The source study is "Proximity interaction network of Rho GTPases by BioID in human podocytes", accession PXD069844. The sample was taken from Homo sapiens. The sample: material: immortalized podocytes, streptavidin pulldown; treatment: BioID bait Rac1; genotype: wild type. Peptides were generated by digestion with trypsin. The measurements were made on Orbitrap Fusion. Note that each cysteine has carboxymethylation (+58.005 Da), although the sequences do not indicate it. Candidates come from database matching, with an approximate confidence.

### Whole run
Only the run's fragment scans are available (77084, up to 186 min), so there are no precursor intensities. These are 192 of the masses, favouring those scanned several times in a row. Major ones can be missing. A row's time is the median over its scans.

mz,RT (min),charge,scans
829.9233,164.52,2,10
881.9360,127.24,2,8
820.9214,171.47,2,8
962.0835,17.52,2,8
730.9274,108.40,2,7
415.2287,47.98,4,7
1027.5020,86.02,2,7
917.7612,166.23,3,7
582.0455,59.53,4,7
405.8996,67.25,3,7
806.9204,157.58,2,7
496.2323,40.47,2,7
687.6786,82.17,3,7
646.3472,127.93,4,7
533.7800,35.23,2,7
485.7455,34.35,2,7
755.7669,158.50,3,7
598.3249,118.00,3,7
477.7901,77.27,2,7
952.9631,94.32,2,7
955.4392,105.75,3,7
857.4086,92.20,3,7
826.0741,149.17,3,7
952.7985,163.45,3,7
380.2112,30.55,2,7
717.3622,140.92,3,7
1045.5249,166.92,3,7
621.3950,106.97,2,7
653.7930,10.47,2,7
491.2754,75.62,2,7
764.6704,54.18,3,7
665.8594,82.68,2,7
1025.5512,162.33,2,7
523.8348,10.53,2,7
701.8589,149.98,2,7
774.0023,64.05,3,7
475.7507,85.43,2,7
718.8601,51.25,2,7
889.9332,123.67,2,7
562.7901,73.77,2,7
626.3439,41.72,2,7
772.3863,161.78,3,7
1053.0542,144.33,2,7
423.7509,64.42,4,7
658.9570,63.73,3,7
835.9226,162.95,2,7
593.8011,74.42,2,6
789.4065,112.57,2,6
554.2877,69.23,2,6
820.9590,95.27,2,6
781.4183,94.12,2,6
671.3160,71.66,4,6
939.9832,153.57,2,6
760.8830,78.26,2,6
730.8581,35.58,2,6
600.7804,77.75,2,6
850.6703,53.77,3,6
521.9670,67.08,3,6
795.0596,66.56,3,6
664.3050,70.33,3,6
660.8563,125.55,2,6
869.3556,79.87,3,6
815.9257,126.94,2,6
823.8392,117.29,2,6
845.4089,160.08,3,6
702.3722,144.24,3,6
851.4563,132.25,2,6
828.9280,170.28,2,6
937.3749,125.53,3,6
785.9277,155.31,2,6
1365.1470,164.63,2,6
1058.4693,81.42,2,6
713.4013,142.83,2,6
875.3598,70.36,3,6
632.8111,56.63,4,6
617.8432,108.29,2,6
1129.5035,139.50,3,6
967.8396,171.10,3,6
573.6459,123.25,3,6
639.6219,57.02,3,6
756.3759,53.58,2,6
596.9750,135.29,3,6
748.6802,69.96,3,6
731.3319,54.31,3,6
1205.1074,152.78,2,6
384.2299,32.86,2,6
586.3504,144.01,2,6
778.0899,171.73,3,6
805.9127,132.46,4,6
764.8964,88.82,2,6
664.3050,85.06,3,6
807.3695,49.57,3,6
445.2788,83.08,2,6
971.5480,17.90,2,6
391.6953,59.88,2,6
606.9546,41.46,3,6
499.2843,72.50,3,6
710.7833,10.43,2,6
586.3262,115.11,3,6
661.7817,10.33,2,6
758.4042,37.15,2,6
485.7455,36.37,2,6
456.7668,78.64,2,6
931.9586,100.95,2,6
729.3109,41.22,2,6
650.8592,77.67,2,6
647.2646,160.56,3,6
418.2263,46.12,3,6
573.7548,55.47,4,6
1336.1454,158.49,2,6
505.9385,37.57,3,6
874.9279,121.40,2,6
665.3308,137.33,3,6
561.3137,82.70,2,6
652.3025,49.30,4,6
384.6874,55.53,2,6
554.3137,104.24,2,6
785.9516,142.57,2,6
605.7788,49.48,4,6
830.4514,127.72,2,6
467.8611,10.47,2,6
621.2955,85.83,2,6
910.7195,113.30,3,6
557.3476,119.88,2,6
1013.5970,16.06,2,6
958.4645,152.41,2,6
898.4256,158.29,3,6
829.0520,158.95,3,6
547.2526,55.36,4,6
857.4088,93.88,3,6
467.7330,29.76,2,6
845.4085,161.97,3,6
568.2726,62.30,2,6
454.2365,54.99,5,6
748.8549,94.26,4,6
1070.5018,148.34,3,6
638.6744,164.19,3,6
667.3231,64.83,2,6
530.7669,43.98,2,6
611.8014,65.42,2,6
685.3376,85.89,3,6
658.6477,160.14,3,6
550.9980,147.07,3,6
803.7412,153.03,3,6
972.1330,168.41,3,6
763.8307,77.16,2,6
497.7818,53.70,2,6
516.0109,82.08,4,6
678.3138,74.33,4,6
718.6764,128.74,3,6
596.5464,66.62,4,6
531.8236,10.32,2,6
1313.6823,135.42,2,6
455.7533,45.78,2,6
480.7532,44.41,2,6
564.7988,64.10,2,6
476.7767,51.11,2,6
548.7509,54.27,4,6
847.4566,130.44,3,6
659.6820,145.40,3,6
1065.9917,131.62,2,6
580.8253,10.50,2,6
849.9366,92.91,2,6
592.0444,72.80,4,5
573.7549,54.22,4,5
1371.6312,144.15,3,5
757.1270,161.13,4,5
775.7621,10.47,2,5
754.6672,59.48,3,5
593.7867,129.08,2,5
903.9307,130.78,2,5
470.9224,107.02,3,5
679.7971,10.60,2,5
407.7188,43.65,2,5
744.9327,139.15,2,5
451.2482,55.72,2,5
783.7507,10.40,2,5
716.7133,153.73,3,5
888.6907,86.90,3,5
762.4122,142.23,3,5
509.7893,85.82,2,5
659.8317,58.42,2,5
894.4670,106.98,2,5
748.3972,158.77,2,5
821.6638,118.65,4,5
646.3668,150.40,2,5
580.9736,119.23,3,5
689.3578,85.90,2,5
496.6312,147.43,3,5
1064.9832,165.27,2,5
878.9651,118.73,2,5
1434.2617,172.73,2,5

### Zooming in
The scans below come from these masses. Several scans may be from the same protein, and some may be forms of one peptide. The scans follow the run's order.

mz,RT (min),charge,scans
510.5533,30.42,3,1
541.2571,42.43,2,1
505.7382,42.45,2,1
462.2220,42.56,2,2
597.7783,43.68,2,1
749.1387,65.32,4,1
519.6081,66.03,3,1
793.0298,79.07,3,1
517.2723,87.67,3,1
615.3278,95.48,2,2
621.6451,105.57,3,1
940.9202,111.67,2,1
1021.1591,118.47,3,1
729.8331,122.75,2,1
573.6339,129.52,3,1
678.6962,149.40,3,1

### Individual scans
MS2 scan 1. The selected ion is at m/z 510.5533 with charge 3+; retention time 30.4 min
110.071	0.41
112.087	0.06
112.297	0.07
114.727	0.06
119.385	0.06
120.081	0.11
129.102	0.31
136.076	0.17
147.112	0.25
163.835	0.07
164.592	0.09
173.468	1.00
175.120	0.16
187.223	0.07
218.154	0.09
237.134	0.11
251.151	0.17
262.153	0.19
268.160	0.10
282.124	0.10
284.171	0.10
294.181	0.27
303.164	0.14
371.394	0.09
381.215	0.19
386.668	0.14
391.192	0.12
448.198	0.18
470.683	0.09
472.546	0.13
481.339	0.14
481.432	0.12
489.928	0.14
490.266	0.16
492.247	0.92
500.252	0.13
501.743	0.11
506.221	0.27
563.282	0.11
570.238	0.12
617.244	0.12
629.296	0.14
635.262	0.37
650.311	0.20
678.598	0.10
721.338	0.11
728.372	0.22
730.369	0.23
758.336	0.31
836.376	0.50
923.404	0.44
Annotated peaks:
175.120,y1
262.153,y2
391.192,y3
506.221,y4
635.262,y5
386.668,y6++
500.252,b4
629.296,b5
758.336,b6
448.198,b7++
570.238,b9++
617.244,y5-H2O
110.071,immonium H
112.087,immonium R-NH3
Peptide candidates:
- DRVEEEHEDESR (prob. 99%)

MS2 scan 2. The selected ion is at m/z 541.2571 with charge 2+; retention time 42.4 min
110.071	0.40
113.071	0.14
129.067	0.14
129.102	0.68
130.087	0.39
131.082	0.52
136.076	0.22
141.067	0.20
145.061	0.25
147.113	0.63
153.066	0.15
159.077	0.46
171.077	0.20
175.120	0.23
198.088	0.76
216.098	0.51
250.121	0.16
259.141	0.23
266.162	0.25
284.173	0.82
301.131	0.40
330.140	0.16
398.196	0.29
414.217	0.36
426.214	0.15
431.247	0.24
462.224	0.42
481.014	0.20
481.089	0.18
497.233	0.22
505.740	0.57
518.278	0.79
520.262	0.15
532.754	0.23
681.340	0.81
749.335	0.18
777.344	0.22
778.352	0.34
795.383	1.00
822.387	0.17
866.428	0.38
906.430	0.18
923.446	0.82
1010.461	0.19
Annotated peaks:
147.113,y1
284.173,y2
431.247,y3
518.278,y4
681.340,y5
795.383,y6
398.196,y6++
866.428,y7
923.446,y8
462.224,y8++
1010.461,y9
505.740,y9++
159.077,b2
216.098,b3
129.102,y1-H2O
130.087,y1-NH3
266.162,y2-H2O
414.217,y3-NH3
778.352,y6-NH3
906.430,y8-NH3
497.233,y9-NH3++
141.067,b2-H2O
198.088,b3-H2O
131.082,a2
532.754,p-NH3++
129.067,GA internal
145.061,SG internal
330.140,SGAN internal
110.071,immonium H
136.076,immonium Y
Peptide candidates:
- ASGANYSFHK (prob. 99%)

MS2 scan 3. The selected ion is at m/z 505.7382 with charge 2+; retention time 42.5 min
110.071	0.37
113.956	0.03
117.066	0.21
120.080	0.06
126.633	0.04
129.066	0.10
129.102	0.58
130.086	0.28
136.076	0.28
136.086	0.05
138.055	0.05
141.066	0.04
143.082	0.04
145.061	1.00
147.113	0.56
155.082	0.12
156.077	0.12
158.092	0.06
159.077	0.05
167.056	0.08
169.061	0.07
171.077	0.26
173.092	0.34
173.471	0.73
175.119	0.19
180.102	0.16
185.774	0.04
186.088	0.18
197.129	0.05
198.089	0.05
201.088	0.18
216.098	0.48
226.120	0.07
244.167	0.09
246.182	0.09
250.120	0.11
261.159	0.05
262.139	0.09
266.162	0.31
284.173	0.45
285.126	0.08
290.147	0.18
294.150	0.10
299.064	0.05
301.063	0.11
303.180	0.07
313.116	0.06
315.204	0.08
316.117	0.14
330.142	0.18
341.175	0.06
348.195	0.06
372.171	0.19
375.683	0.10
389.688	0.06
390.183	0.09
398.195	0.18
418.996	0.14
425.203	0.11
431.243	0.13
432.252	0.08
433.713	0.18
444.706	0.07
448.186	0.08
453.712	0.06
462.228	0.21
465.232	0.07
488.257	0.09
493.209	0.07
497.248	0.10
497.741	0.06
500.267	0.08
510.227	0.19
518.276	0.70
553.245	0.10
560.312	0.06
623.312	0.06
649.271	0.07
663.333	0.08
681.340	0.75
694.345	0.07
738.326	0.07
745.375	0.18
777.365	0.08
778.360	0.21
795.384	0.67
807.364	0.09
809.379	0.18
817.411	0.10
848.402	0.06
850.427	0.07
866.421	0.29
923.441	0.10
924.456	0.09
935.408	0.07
Against scan 2, this peptide measures about 71.04 Da lighter. Recurring here: that scan's y3, y4, y5, y6, y6++, y7, y8 and y8++. Moved by the same mass: scan 2's b3 to 145.061 (b2 here).
Annotated peaks:
147.113,y1
284.173,y2
431.243,y3
518.276,y4
681.340,y5
341.175,y5++
795.384,y6
398.195,y6++
866.421,y7
433.713,y7++
923.441,y8
462.228,y8++
145.061,b2
216.098,b3
330.142,b4
493.209,b5
129.102,y1-H2O
130.086,y1-NH3
266.162,y2-H2O
500.267,y4-H2O
663.333,y5-H2O
777.365,y6-H2O
778.360,y6-NH3
848.402,y7-H2O
425.203,y7-NH3++
453.712,y8-NH3++
198.089,b3-H2O
313.116,b4-NH3
117.066,a2
129.066,GA internal
158.092,AN-CO internal
186.088,AN internal
372.171,SFH internal
110.071,immonium H
120.080,immonium F
136.076,immonium Y
Peptide candidates:
- SGANYSFHK (prob. 99%)

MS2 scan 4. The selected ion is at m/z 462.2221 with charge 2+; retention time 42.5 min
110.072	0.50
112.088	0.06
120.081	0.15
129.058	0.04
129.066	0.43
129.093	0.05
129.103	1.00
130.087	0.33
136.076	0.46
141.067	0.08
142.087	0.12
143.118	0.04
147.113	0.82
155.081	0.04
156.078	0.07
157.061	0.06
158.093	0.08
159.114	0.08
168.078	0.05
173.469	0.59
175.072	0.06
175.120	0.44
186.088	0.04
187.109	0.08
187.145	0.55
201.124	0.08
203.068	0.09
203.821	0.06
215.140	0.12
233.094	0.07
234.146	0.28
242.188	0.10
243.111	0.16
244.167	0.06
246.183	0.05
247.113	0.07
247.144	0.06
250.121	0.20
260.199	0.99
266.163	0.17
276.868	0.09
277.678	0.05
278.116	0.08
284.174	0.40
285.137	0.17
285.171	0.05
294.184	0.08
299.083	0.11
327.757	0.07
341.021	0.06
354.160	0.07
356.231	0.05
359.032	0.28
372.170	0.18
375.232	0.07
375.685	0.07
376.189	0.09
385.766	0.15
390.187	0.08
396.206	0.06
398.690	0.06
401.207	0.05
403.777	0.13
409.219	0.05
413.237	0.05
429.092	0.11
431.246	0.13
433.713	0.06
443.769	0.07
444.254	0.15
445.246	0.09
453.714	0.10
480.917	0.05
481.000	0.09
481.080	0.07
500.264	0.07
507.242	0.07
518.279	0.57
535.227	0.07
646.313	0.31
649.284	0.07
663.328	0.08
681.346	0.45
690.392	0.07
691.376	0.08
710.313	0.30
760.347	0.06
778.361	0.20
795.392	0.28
Compared with scan 3, the neutral mass is about 87.03 Da lighter. The peaks in common include scan 3's y1, y2, y3, y4, y5, y6 and y7++. Moved by the same mass: scan 3's b3 to 129.066 (b2 here), b4 to 243.111 (b3 here).
Annotated peaks:
147.113,y1
284.174,y2
431.246,y3
518.279,y4
681.346,y5
795.392,y6
433.713,y7++
129.066,b2
243.111,b3
129.103,y1-H2O
130.087,y1-NH3
266.163,y2-H2O
500.264,y4-H2O
663.328,y5-H2O
778.361,y6-NH3
453.714,p-NH3++
354.160,SFH-H2O internal
372.170,SFH internal
110.072,immonium H
120.081,immonium F
136.076,immonium Y
Peptide candidates:
- GANYSFHK (prob. 99%)

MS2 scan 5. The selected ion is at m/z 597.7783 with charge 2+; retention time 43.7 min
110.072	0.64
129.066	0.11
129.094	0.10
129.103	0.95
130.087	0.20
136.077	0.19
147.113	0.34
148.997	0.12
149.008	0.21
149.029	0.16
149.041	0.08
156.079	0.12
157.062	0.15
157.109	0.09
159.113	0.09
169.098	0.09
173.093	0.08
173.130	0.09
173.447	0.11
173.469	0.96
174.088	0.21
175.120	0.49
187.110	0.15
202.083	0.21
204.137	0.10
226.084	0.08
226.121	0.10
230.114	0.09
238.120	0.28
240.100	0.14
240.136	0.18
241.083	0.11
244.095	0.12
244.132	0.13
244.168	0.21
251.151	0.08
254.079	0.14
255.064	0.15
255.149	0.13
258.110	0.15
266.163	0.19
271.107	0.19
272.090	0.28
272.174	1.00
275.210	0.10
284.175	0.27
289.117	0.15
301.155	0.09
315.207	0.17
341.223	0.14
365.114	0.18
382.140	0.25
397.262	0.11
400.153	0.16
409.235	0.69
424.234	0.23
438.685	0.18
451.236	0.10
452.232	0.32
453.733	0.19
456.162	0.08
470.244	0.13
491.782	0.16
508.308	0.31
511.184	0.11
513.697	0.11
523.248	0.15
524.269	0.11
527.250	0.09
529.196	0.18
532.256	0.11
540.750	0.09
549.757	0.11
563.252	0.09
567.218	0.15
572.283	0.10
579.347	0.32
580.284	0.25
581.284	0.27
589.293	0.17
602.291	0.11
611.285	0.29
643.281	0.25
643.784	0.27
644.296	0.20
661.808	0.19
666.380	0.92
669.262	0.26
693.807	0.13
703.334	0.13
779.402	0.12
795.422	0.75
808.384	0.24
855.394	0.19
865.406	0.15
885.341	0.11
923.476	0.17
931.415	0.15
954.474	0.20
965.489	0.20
Annotated peaks:
175.120,y1
272.174,y2
409.235,y3
508.308,y4
579.347,y5
666.380,y6
795.422,y7
923.476,y8
272.090,b2
400.153,b3
529.196,b4
157.109,y1-H2O
255.149,y2-NH3
453.733,y8-NH3++
254.079,b2-H2O
255.064,b2-NH3
382.140,b3-H2O
511.184,b4-H2O
669.262,b6-H2O
244.095,a2
110.072,immonium H
Peptide candidates:
- [Formyl]-NEQESAVHPR (prob. 85%)

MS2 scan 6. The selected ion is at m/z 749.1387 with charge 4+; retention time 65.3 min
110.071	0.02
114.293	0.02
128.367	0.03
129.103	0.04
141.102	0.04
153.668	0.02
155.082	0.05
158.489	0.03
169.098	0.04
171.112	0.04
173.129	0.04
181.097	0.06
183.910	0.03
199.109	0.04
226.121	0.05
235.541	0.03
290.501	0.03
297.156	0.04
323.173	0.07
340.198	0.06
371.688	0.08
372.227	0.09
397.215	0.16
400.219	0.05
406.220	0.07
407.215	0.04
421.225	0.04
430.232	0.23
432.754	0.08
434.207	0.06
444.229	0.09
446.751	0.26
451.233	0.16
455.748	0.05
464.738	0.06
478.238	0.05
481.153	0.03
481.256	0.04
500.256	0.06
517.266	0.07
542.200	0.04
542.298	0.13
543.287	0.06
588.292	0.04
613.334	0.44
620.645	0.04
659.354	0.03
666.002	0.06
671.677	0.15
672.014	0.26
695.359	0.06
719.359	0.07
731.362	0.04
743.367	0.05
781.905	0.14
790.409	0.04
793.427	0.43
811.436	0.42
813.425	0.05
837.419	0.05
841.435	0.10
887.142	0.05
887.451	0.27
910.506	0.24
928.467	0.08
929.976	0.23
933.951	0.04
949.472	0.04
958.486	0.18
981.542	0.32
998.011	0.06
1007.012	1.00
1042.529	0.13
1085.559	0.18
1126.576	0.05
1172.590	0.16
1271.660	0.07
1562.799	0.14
Annotated peaks:
430.232,y4
517.266,y5
719.359,y7
790.409,y8
887.451,y9
444.229,y9++
1085.559,y11
543.287,y11++
1172.590,y12
1271.660,y13
1562.799,y16
781.905,y16++
929.976,y19++
958.486,y20++
1007.012,y21++
671.677,y21+++
1042.529,y22++
695.359,y22+++
400.219,b4
542.298,b6
613.334,b7
811.436,b9
406.220,b9++
910.506,b10
981.542,b11
793.427,b18++
129.103,y1-H2O
837.419,y17-NH3++
949.472,y20-H2O++
998.011,y21-H2O++
397.215,b9-H2O++
446.751,b10-H2O++
372.227,a4
141.102,AP-CO internal
155.082,PG internal
169.098,AP internal
171.112,VA internal
181.097,PT-H2O internal
199.109,PT internal
226.121,QP internal
297.156,PAQ internal
323.173,APGP internal
421.225,HVSP internal
451.233,PGPAQ internal
588.292,PAQPGH internal
110.071,immonium H
672.014,y21+++ iso1
Peptide candidates:
- KAEAAAAPTVAPGPAQPGHVSPTPATTSPGEK (prob. 99%)

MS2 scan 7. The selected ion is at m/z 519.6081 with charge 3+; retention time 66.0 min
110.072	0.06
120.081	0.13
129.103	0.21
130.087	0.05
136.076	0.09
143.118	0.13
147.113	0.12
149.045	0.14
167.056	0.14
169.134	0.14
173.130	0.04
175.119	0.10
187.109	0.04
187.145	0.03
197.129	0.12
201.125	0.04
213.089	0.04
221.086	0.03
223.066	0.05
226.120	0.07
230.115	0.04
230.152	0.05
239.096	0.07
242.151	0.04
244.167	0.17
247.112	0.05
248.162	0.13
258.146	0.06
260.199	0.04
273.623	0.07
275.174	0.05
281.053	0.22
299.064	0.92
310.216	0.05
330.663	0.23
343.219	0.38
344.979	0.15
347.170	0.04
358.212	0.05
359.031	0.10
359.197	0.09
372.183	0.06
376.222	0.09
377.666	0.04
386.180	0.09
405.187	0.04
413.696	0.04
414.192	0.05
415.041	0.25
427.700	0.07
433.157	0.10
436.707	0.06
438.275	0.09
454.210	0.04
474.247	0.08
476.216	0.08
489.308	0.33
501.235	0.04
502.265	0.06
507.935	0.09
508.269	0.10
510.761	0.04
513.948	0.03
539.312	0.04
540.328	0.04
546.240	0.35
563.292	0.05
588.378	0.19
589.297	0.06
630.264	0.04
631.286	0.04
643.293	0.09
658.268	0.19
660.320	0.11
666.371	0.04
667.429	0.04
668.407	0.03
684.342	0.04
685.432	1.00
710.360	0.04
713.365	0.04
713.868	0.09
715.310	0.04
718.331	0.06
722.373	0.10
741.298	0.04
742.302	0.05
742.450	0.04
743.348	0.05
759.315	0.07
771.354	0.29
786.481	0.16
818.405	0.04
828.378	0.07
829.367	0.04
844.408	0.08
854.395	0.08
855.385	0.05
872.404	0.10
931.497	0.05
Annotated peaks:
147.113,y1
248.162,y2
376.222,y3
489.308,y4
588.378,y5
685.432,y6
343.219,y6++
786.481,y7
722.373,y12++
546.240,b4
273.623,b4++
643.293,b5
771.354,b6
386.180,b6++
872.404,b7
436.707,b7++
129.103,y1-H2O
130.087,y1-NH3
230.152,y2-H2O
358.212,y3-H2O
359.197,y3-NH3
668.407,y6-NH3
713.365,y12-H2O++
377.666,b6-NH3++
854.395,b7-H2O
427.700,b7-H2O++
247.112,a2
844.408,a7
310.216,PVL internal
433.157,CRD internal
438.275,PVLQ internal
Peptide candidates:
- ICRDPQTPVLQTK (prob. 99%)

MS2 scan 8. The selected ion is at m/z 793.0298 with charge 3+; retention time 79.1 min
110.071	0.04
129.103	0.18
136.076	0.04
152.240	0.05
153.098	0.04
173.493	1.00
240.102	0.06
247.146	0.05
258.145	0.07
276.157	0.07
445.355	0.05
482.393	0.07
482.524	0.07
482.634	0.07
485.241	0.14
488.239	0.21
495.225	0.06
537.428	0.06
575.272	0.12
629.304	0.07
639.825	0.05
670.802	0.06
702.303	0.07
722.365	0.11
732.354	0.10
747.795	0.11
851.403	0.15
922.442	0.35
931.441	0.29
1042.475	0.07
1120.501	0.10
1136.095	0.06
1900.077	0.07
Annotated peaks:
276.157,y2
488.239,y4
575.272,y5
931.441,y9
629.304,y12++
732.354,b6
1120.501,b10
129.103,y1-H2O
258.145,y2-H2O
1042.475,y10-NH3
Peptide candidates:
- LKETCVSGEDPTQGADLSPDEK (prob. 90%)

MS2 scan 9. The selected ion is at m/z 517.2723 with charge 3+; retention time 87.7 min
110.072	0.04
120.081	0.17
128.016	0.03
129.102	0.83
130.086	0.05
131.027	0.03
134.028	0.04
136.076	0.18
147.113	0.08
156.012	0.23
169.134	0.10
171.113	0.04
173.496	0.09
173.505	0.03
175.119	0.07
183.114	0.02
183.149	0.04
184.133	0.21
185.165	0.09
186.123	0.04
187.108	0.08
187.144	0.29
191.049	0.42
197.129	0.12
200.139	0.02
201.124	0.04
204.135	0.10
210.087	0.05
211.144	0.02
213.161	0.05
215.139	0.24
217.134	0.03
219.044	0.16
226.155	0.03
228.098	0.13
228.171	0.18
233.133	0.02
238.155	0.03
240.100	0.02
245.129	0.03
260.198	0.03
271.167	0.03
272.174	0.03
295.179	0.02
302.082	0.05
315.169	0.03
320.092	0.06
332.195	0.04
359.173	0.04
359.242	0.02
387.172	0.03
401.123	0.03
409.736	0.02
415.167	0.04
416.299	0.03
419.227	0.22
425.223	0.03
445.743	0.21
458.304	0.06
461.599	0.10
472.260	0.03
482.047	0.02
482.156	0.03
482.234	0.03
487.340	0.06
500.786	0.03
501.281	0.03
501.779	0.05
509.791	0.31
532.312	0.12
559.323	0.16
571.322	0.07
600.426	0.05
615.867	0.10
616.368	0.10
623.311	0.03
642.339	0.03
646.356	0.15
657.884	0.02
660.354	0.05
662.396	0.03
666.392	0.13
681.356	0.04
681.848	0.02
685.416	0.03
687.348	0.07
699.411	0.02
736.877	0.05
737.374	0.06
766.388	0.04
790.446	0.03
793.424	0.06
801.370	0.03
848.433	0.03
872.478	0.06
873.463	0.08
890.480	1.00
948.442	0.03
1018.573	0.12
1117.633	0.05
Annotated peaks:
147.113,y1
204.135,y2
332.195,y3
419.227,y4
532.312,y5
646.356,y6
793.424,y7
890.480,y8
445.743,y8++
1018.573,y9
509.791,y9++
1117.633,y10
559.323,y10++
615.867,y11++
666.392,y12++
219.044,b2
320.092,b3
129.102,y1-H2O
130.086,y1-NH3
186.123,y2-H2O
187.108,y2-NH3
315.169,y3-NH3
500.786,y9-H2O++
501.281,y9-NH3++
657.884,y12-NH3++
302.082,b3-H2O
415.167,b4-H2O
642.339,b6-H2O
191.049,a2
183.114,LS-H2O internal
185.165,IV-CO internal
187.144,TI-CO internal
197.129,TI-H2O internal
201.124,LS internal
213.161,IV internal
215.139,TI internal
217.134,PF-CO internal
226.155,KP internal
228.171,VK internal
245.129,PF internal
359.173,PFN internal
472.260,PFNL internal
687.348,PFNLSQ internal
120.081,immonium F
616.368,y11++ iso1
Peptide candidates:
- GCTIVKPFNLSQGK (prob. 99%)

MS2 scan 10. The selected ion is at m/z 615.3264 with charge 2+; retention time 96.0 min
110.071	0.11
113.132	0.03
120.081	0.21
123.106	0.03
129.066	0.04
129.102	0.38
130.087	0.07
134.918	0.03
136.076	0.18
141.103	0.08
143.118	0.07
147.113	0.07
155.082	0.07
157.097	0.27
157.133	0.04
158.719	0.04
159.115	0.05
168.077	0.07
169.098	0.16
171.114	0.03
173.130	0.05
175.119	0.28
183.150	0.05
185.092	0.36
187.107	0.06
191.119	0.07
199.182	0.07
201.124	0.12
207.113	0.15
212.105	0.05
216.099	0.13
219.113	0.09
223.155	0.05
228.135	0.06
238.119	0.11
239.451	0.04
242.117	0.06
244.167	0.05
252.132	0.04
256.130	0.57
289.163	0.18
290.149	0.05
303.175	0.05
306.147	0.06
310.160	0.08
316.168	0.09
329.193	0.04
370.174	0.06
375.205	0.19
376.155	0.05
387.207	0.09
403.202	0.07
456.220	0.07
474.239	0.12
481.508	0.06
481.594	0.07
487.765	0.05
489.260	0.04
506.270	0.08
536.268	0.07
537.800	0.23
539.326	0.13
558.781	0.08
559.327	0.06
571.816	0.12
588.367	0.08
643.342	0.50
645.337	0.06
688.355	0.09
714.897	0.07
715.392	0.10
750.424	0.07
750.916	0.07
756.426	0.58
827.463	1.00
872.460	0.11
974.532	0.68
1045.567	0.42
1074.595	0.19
Annotated peaks:
175.119,y1
289.163,y2
643.342,y3
756.426,y4
827.463,y5
974.532,y6
487.765,y6++
1045.567,y7
571.816,y8++
185.092,b2
256.130,b3
403.202,b4
474.239,b5
238.119,b3-H2O
456.220,b5-H2O
157.097,a2
228.135,a3
375.205,a4
141.103,PA-CO internal
169.098,PA internal
191.119,AF-CO internal
219.113,AF internal
316.168,PAF internal
387.207,PAFA internal
120.081,immonium F
Peptide candidates:
- SPAFALK[Biotin]NR (prob. 90%)

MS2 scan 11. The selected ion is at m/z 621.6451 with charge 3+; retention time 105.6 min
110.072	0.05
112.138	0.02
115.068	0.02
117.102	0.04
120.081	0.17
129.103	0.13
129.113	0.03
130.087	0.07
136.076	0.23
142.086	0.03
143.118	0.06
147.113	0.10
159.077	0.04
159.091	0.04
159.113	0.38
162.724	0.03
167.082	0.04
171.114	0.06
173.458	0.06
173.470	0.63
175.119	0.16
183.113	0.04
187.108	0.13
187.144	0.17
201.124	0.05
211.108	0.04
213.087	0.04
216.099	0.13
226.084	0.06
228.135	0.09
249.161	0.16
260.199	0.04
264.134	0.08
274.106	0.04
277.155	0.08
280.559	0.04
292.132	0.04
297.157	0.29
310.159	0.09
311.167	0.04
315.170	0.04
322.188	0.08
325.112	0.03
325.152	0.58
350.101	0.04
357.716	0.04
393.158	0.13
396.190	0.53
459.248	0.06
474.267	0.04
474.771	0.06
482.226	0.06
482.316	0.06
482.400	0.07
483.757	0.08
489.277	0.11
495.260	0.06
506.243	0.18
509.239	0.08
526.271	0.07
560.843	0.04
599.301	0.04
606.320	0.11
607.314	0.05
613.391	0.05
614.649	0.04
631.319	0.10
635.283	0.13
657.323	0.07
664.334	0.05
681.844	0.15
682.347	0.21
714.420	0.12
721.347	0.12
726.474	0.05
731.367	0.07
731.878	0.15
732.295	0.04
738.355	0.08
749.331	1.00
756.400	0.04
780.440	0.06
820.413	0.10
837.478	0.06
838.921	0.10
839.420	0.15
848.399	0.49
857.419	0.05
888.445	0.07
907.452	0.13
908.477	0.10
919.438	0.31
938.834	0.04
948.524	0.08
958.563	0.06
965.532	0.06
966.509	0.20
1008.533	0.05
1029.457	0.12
Annotated peaks:
175.119,y1
322.188,y2
459.248,y3
606.320,y4
721.347,y5
820.413,y6
907.452,y7
631.319,y8++
681.844,y9++
731.367,y10++
838.921,y12++
888.445,y13++
187.108,b2
159.113,a2
110.072,immonium H
120.081,immonium F
129.113,immonium R
682.347,y9++ iso1
839.420,y12++ iso1
Peptide candidates:
- SVSQVTK[Biotin]SVDFHFR (prob. 90%)

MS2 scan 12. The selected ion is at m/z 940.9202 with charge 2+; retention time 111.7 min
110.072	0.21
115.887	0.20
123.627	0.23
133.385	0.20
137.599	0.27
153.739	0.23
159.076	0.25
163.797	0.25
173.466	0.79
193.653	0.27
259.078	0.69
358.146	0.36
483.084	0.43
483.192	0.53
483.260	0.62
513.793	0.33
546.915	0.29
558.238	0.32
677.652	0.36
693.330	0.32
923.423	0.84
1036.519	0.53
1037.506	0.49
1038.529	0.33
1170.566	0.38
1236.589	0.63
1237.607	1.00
Annotated peaks:
693.330,y5
923.423,y7
1036.519,y8
1236.589,y10
159.076,b2
358.146,PCV internal
Peptide candidates:
- TGEPCVAELTEENFQR (prob. 90%)

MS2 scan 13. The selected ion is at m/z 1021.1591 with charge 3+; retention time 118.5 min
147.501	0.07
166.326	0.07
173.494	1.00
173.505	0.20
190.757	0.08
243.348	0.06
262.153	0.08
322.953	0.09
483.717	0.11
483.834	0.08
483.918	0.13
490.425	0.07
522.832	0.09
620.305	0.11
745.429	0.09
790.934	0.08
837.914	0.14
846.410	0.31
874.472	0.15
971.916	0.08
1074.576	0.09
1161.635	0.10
Annotated peaks:
262.153,y2
745.429,y7
874.472,y8
1074.576,y10
1161.635,y11
846.410,y16++
620.305,b11-H2O++
Peptide candidates:
- EAEKENLVEQSIPSNACSSLEVEAAISR (prob. 60%)

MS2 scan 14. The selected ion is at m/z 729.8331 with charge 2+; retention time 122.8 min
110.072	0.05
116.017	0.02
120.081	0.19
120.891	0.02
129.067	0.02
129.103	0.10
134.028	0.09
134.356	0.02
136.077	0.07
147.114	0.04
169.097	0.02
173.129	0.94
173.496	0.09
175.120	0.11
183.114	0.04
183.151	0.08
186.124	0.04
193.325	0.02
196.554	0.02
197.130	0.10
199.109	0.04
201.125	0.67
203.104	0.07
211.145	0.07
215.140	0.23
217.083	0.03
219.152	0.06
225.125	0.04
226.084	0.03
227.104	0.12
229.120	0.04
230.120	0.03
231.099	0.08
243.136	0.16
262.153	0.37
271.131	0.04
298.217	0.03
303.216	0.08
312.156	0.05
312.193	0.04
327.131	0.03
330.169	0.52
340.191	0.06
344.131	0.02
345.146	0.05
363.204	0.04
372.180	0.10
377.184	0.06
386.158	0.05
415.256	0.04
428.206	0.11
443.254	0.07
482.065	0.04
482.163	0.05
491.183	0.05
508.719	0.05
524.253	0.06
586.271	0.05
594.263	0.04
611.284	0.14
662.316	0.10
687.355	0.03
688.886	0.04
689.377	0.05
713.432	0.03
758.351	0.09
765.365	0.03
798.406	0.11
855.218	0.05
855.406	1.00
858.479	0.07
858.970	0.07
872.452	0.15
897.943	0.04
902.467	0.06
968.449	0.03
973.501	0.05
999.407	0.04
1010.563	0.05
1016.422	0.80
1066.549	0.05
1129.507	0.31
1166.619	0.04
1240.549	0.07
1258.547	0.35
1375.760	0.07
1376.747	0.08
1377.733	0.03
Annotated peaks:
175.120,y1
262.153,y2
377.184,y3
524.253,y4
611.284,y5
758.351,y6
855.406,y7
428.206,y7++
1016.422,y8
508.719,y8++
1129.507,y9
1258.547,y10
201.125,b2
330.169,b3
443.254,b4
594.263,y5-NH3
1240.549,y10-H2O
183.114,b2-H2O
312.156,b3-H2O
173.129,a2
415.256,a4
215.140,EI-CO internal
225.125,EI-H2O internal
229.120,VE internal
243.136,EI internal
120.081,immonium F
Peptide candidates:
- TVEICPFSFDSR (prob. 99%)

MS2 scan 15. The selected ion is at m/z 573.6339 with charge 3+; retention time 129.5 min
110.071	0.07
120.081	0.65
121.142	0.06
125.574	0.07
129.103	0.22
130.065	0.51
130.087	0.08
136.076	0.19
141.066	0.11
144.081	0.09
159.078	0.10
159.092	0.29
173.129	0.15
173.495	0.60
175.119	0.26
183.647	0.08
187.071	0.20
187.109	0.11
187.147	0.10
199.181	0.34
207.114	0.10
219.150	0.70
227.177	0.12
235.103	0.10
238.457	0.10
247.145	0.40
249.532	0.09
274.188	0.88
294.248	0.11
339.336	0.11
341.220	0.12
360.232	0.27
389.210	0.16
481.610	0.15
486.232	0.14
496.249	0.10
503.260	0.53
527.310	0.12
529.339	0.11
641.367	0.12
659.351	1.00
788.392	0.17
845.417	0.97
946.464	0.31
Annotated peaks:
175.119,y1
274.188,y2
503.260,y4
659.351,y6
788.392,y7
845.417,y8
946.464,y9
247.145,b2
360.232,b3
486.232,y4-NH3
219.150,a2
141.066,TG-H2O internal
159.078,TG internal
187.071,GE internal
199.181,LI-CO internal
227.177,LI internal
341.220,LIN internal
120.081,immonium F
159.092,immonium W
Peptide candidates:
- FVLINWTGEGVNDVR (prob. 99%)

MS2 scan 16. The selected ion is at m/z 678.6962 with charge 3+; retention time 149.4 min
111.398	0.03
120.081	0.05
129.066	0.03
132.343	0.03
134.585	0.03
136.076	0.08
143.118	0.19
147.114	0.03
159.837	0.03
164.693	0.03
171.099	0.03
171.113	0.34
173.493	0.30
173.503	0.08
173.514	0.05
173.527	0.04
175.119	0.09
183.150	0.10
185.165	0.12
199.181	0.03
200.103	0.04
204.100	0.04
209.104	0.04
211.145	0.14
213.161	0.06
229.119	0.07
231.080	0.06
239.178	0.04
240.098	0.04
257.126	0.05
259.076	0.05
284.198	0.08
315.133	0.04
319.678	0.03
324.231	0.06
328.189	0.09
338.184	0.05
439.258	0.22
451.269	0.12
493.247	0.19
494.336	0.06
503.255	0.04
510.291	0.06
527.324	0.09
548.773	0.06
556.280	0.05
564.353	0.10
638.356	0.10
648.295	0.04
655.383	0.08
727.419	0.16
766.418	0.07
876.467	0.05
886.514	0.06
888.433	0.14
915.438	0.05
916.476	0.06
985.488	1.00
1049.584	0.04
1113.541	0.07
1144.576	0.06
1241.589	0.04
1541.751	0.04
Annotated peaks:
175.119,y1
338.184,y2
451.269,y3
564.353,y4
727.419,y5
888.433,y6
985.488,y7
493.247,y7++
1113.541,y8
1241.589,y9
171.113,b2
284.198,b3
494.336,b5
143.118,a2
183.150,LP-CO internal
185.165,VL-CO internal
200.103,AQ internal
211.145,LP internal
213.161,VL internal
229.119,LD internal
231.080,PC-CO internal
257.126,QQ internal
259.076,PC internal
315.133,DAQ internal
324.231,LPL internal
439.258,PLLD internal
510.291,PLLDA internal
638.356,PLLDAQ internal
136.076,immonium Y
Peptide candidates:
- AVLPLLDAQQPCYLLYR (prob. 99%)

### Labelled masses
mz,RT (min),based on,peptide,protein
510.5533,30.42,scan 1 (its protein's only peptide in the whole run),DRVEEEHEDESR,GPBP1 (rests on one peptide)
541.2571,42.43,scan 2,ASGANYSFHK,DBNL
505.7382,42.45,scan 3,SGANYSFHK,DBNL
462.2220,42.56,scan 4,GANYSFHK,DBNL
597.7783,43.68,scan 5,[Formyl]-NEQESAVHPR,DBNL
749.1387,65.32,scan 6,KAEAAAAPTVAPGPAQPGHVSPTPATTSPGEK,NUMBL
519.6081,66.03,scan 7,ICRDPQTPVLQTK,TPX2
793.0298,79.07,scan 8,LKETCVSGEDPTQGADLSPDEK,AKAP12
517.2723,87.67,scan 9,GCTIVKPFNLSQGK,TPX2
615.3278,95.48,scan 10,SPAFALK[Biotin]NR,TPX2
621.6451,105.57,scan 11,SVSQVTK[Biotin]SVDFHFR,TPX2
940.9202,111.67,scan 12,TGEPCVAELTEENFQR,ERC1
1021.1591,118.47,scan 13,EAEKENLVEQSIPSNACSSLEVEAAISR (uncertain),"TPX2, if the peptide is right"
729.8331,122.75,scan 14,TVEICPFSFDSR,TPX2
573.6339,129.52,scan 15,FVLINWTGEGVNDVR,DBNL
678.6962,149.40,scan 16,AVLPLLDAQQPCYLLYR,TWF2

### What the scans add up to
- Scans 2, 3, 4, 5 and 15: 5 peptides of Drebrin-like protein (DBNL, Q9UJU6). These scans cover residues 79-93, 135-144 and 249-258 of its 430 residues.
- Scans 7, 9, 10, 11 and 14: 5 peptides of Targeting protein for Xklp2 (TPX2, Q9ULW0). These scans cover residues 250-263, 300-313, 363-375, 486-494 and 532-543 of its 747 residues. Scan 13 may belong here too.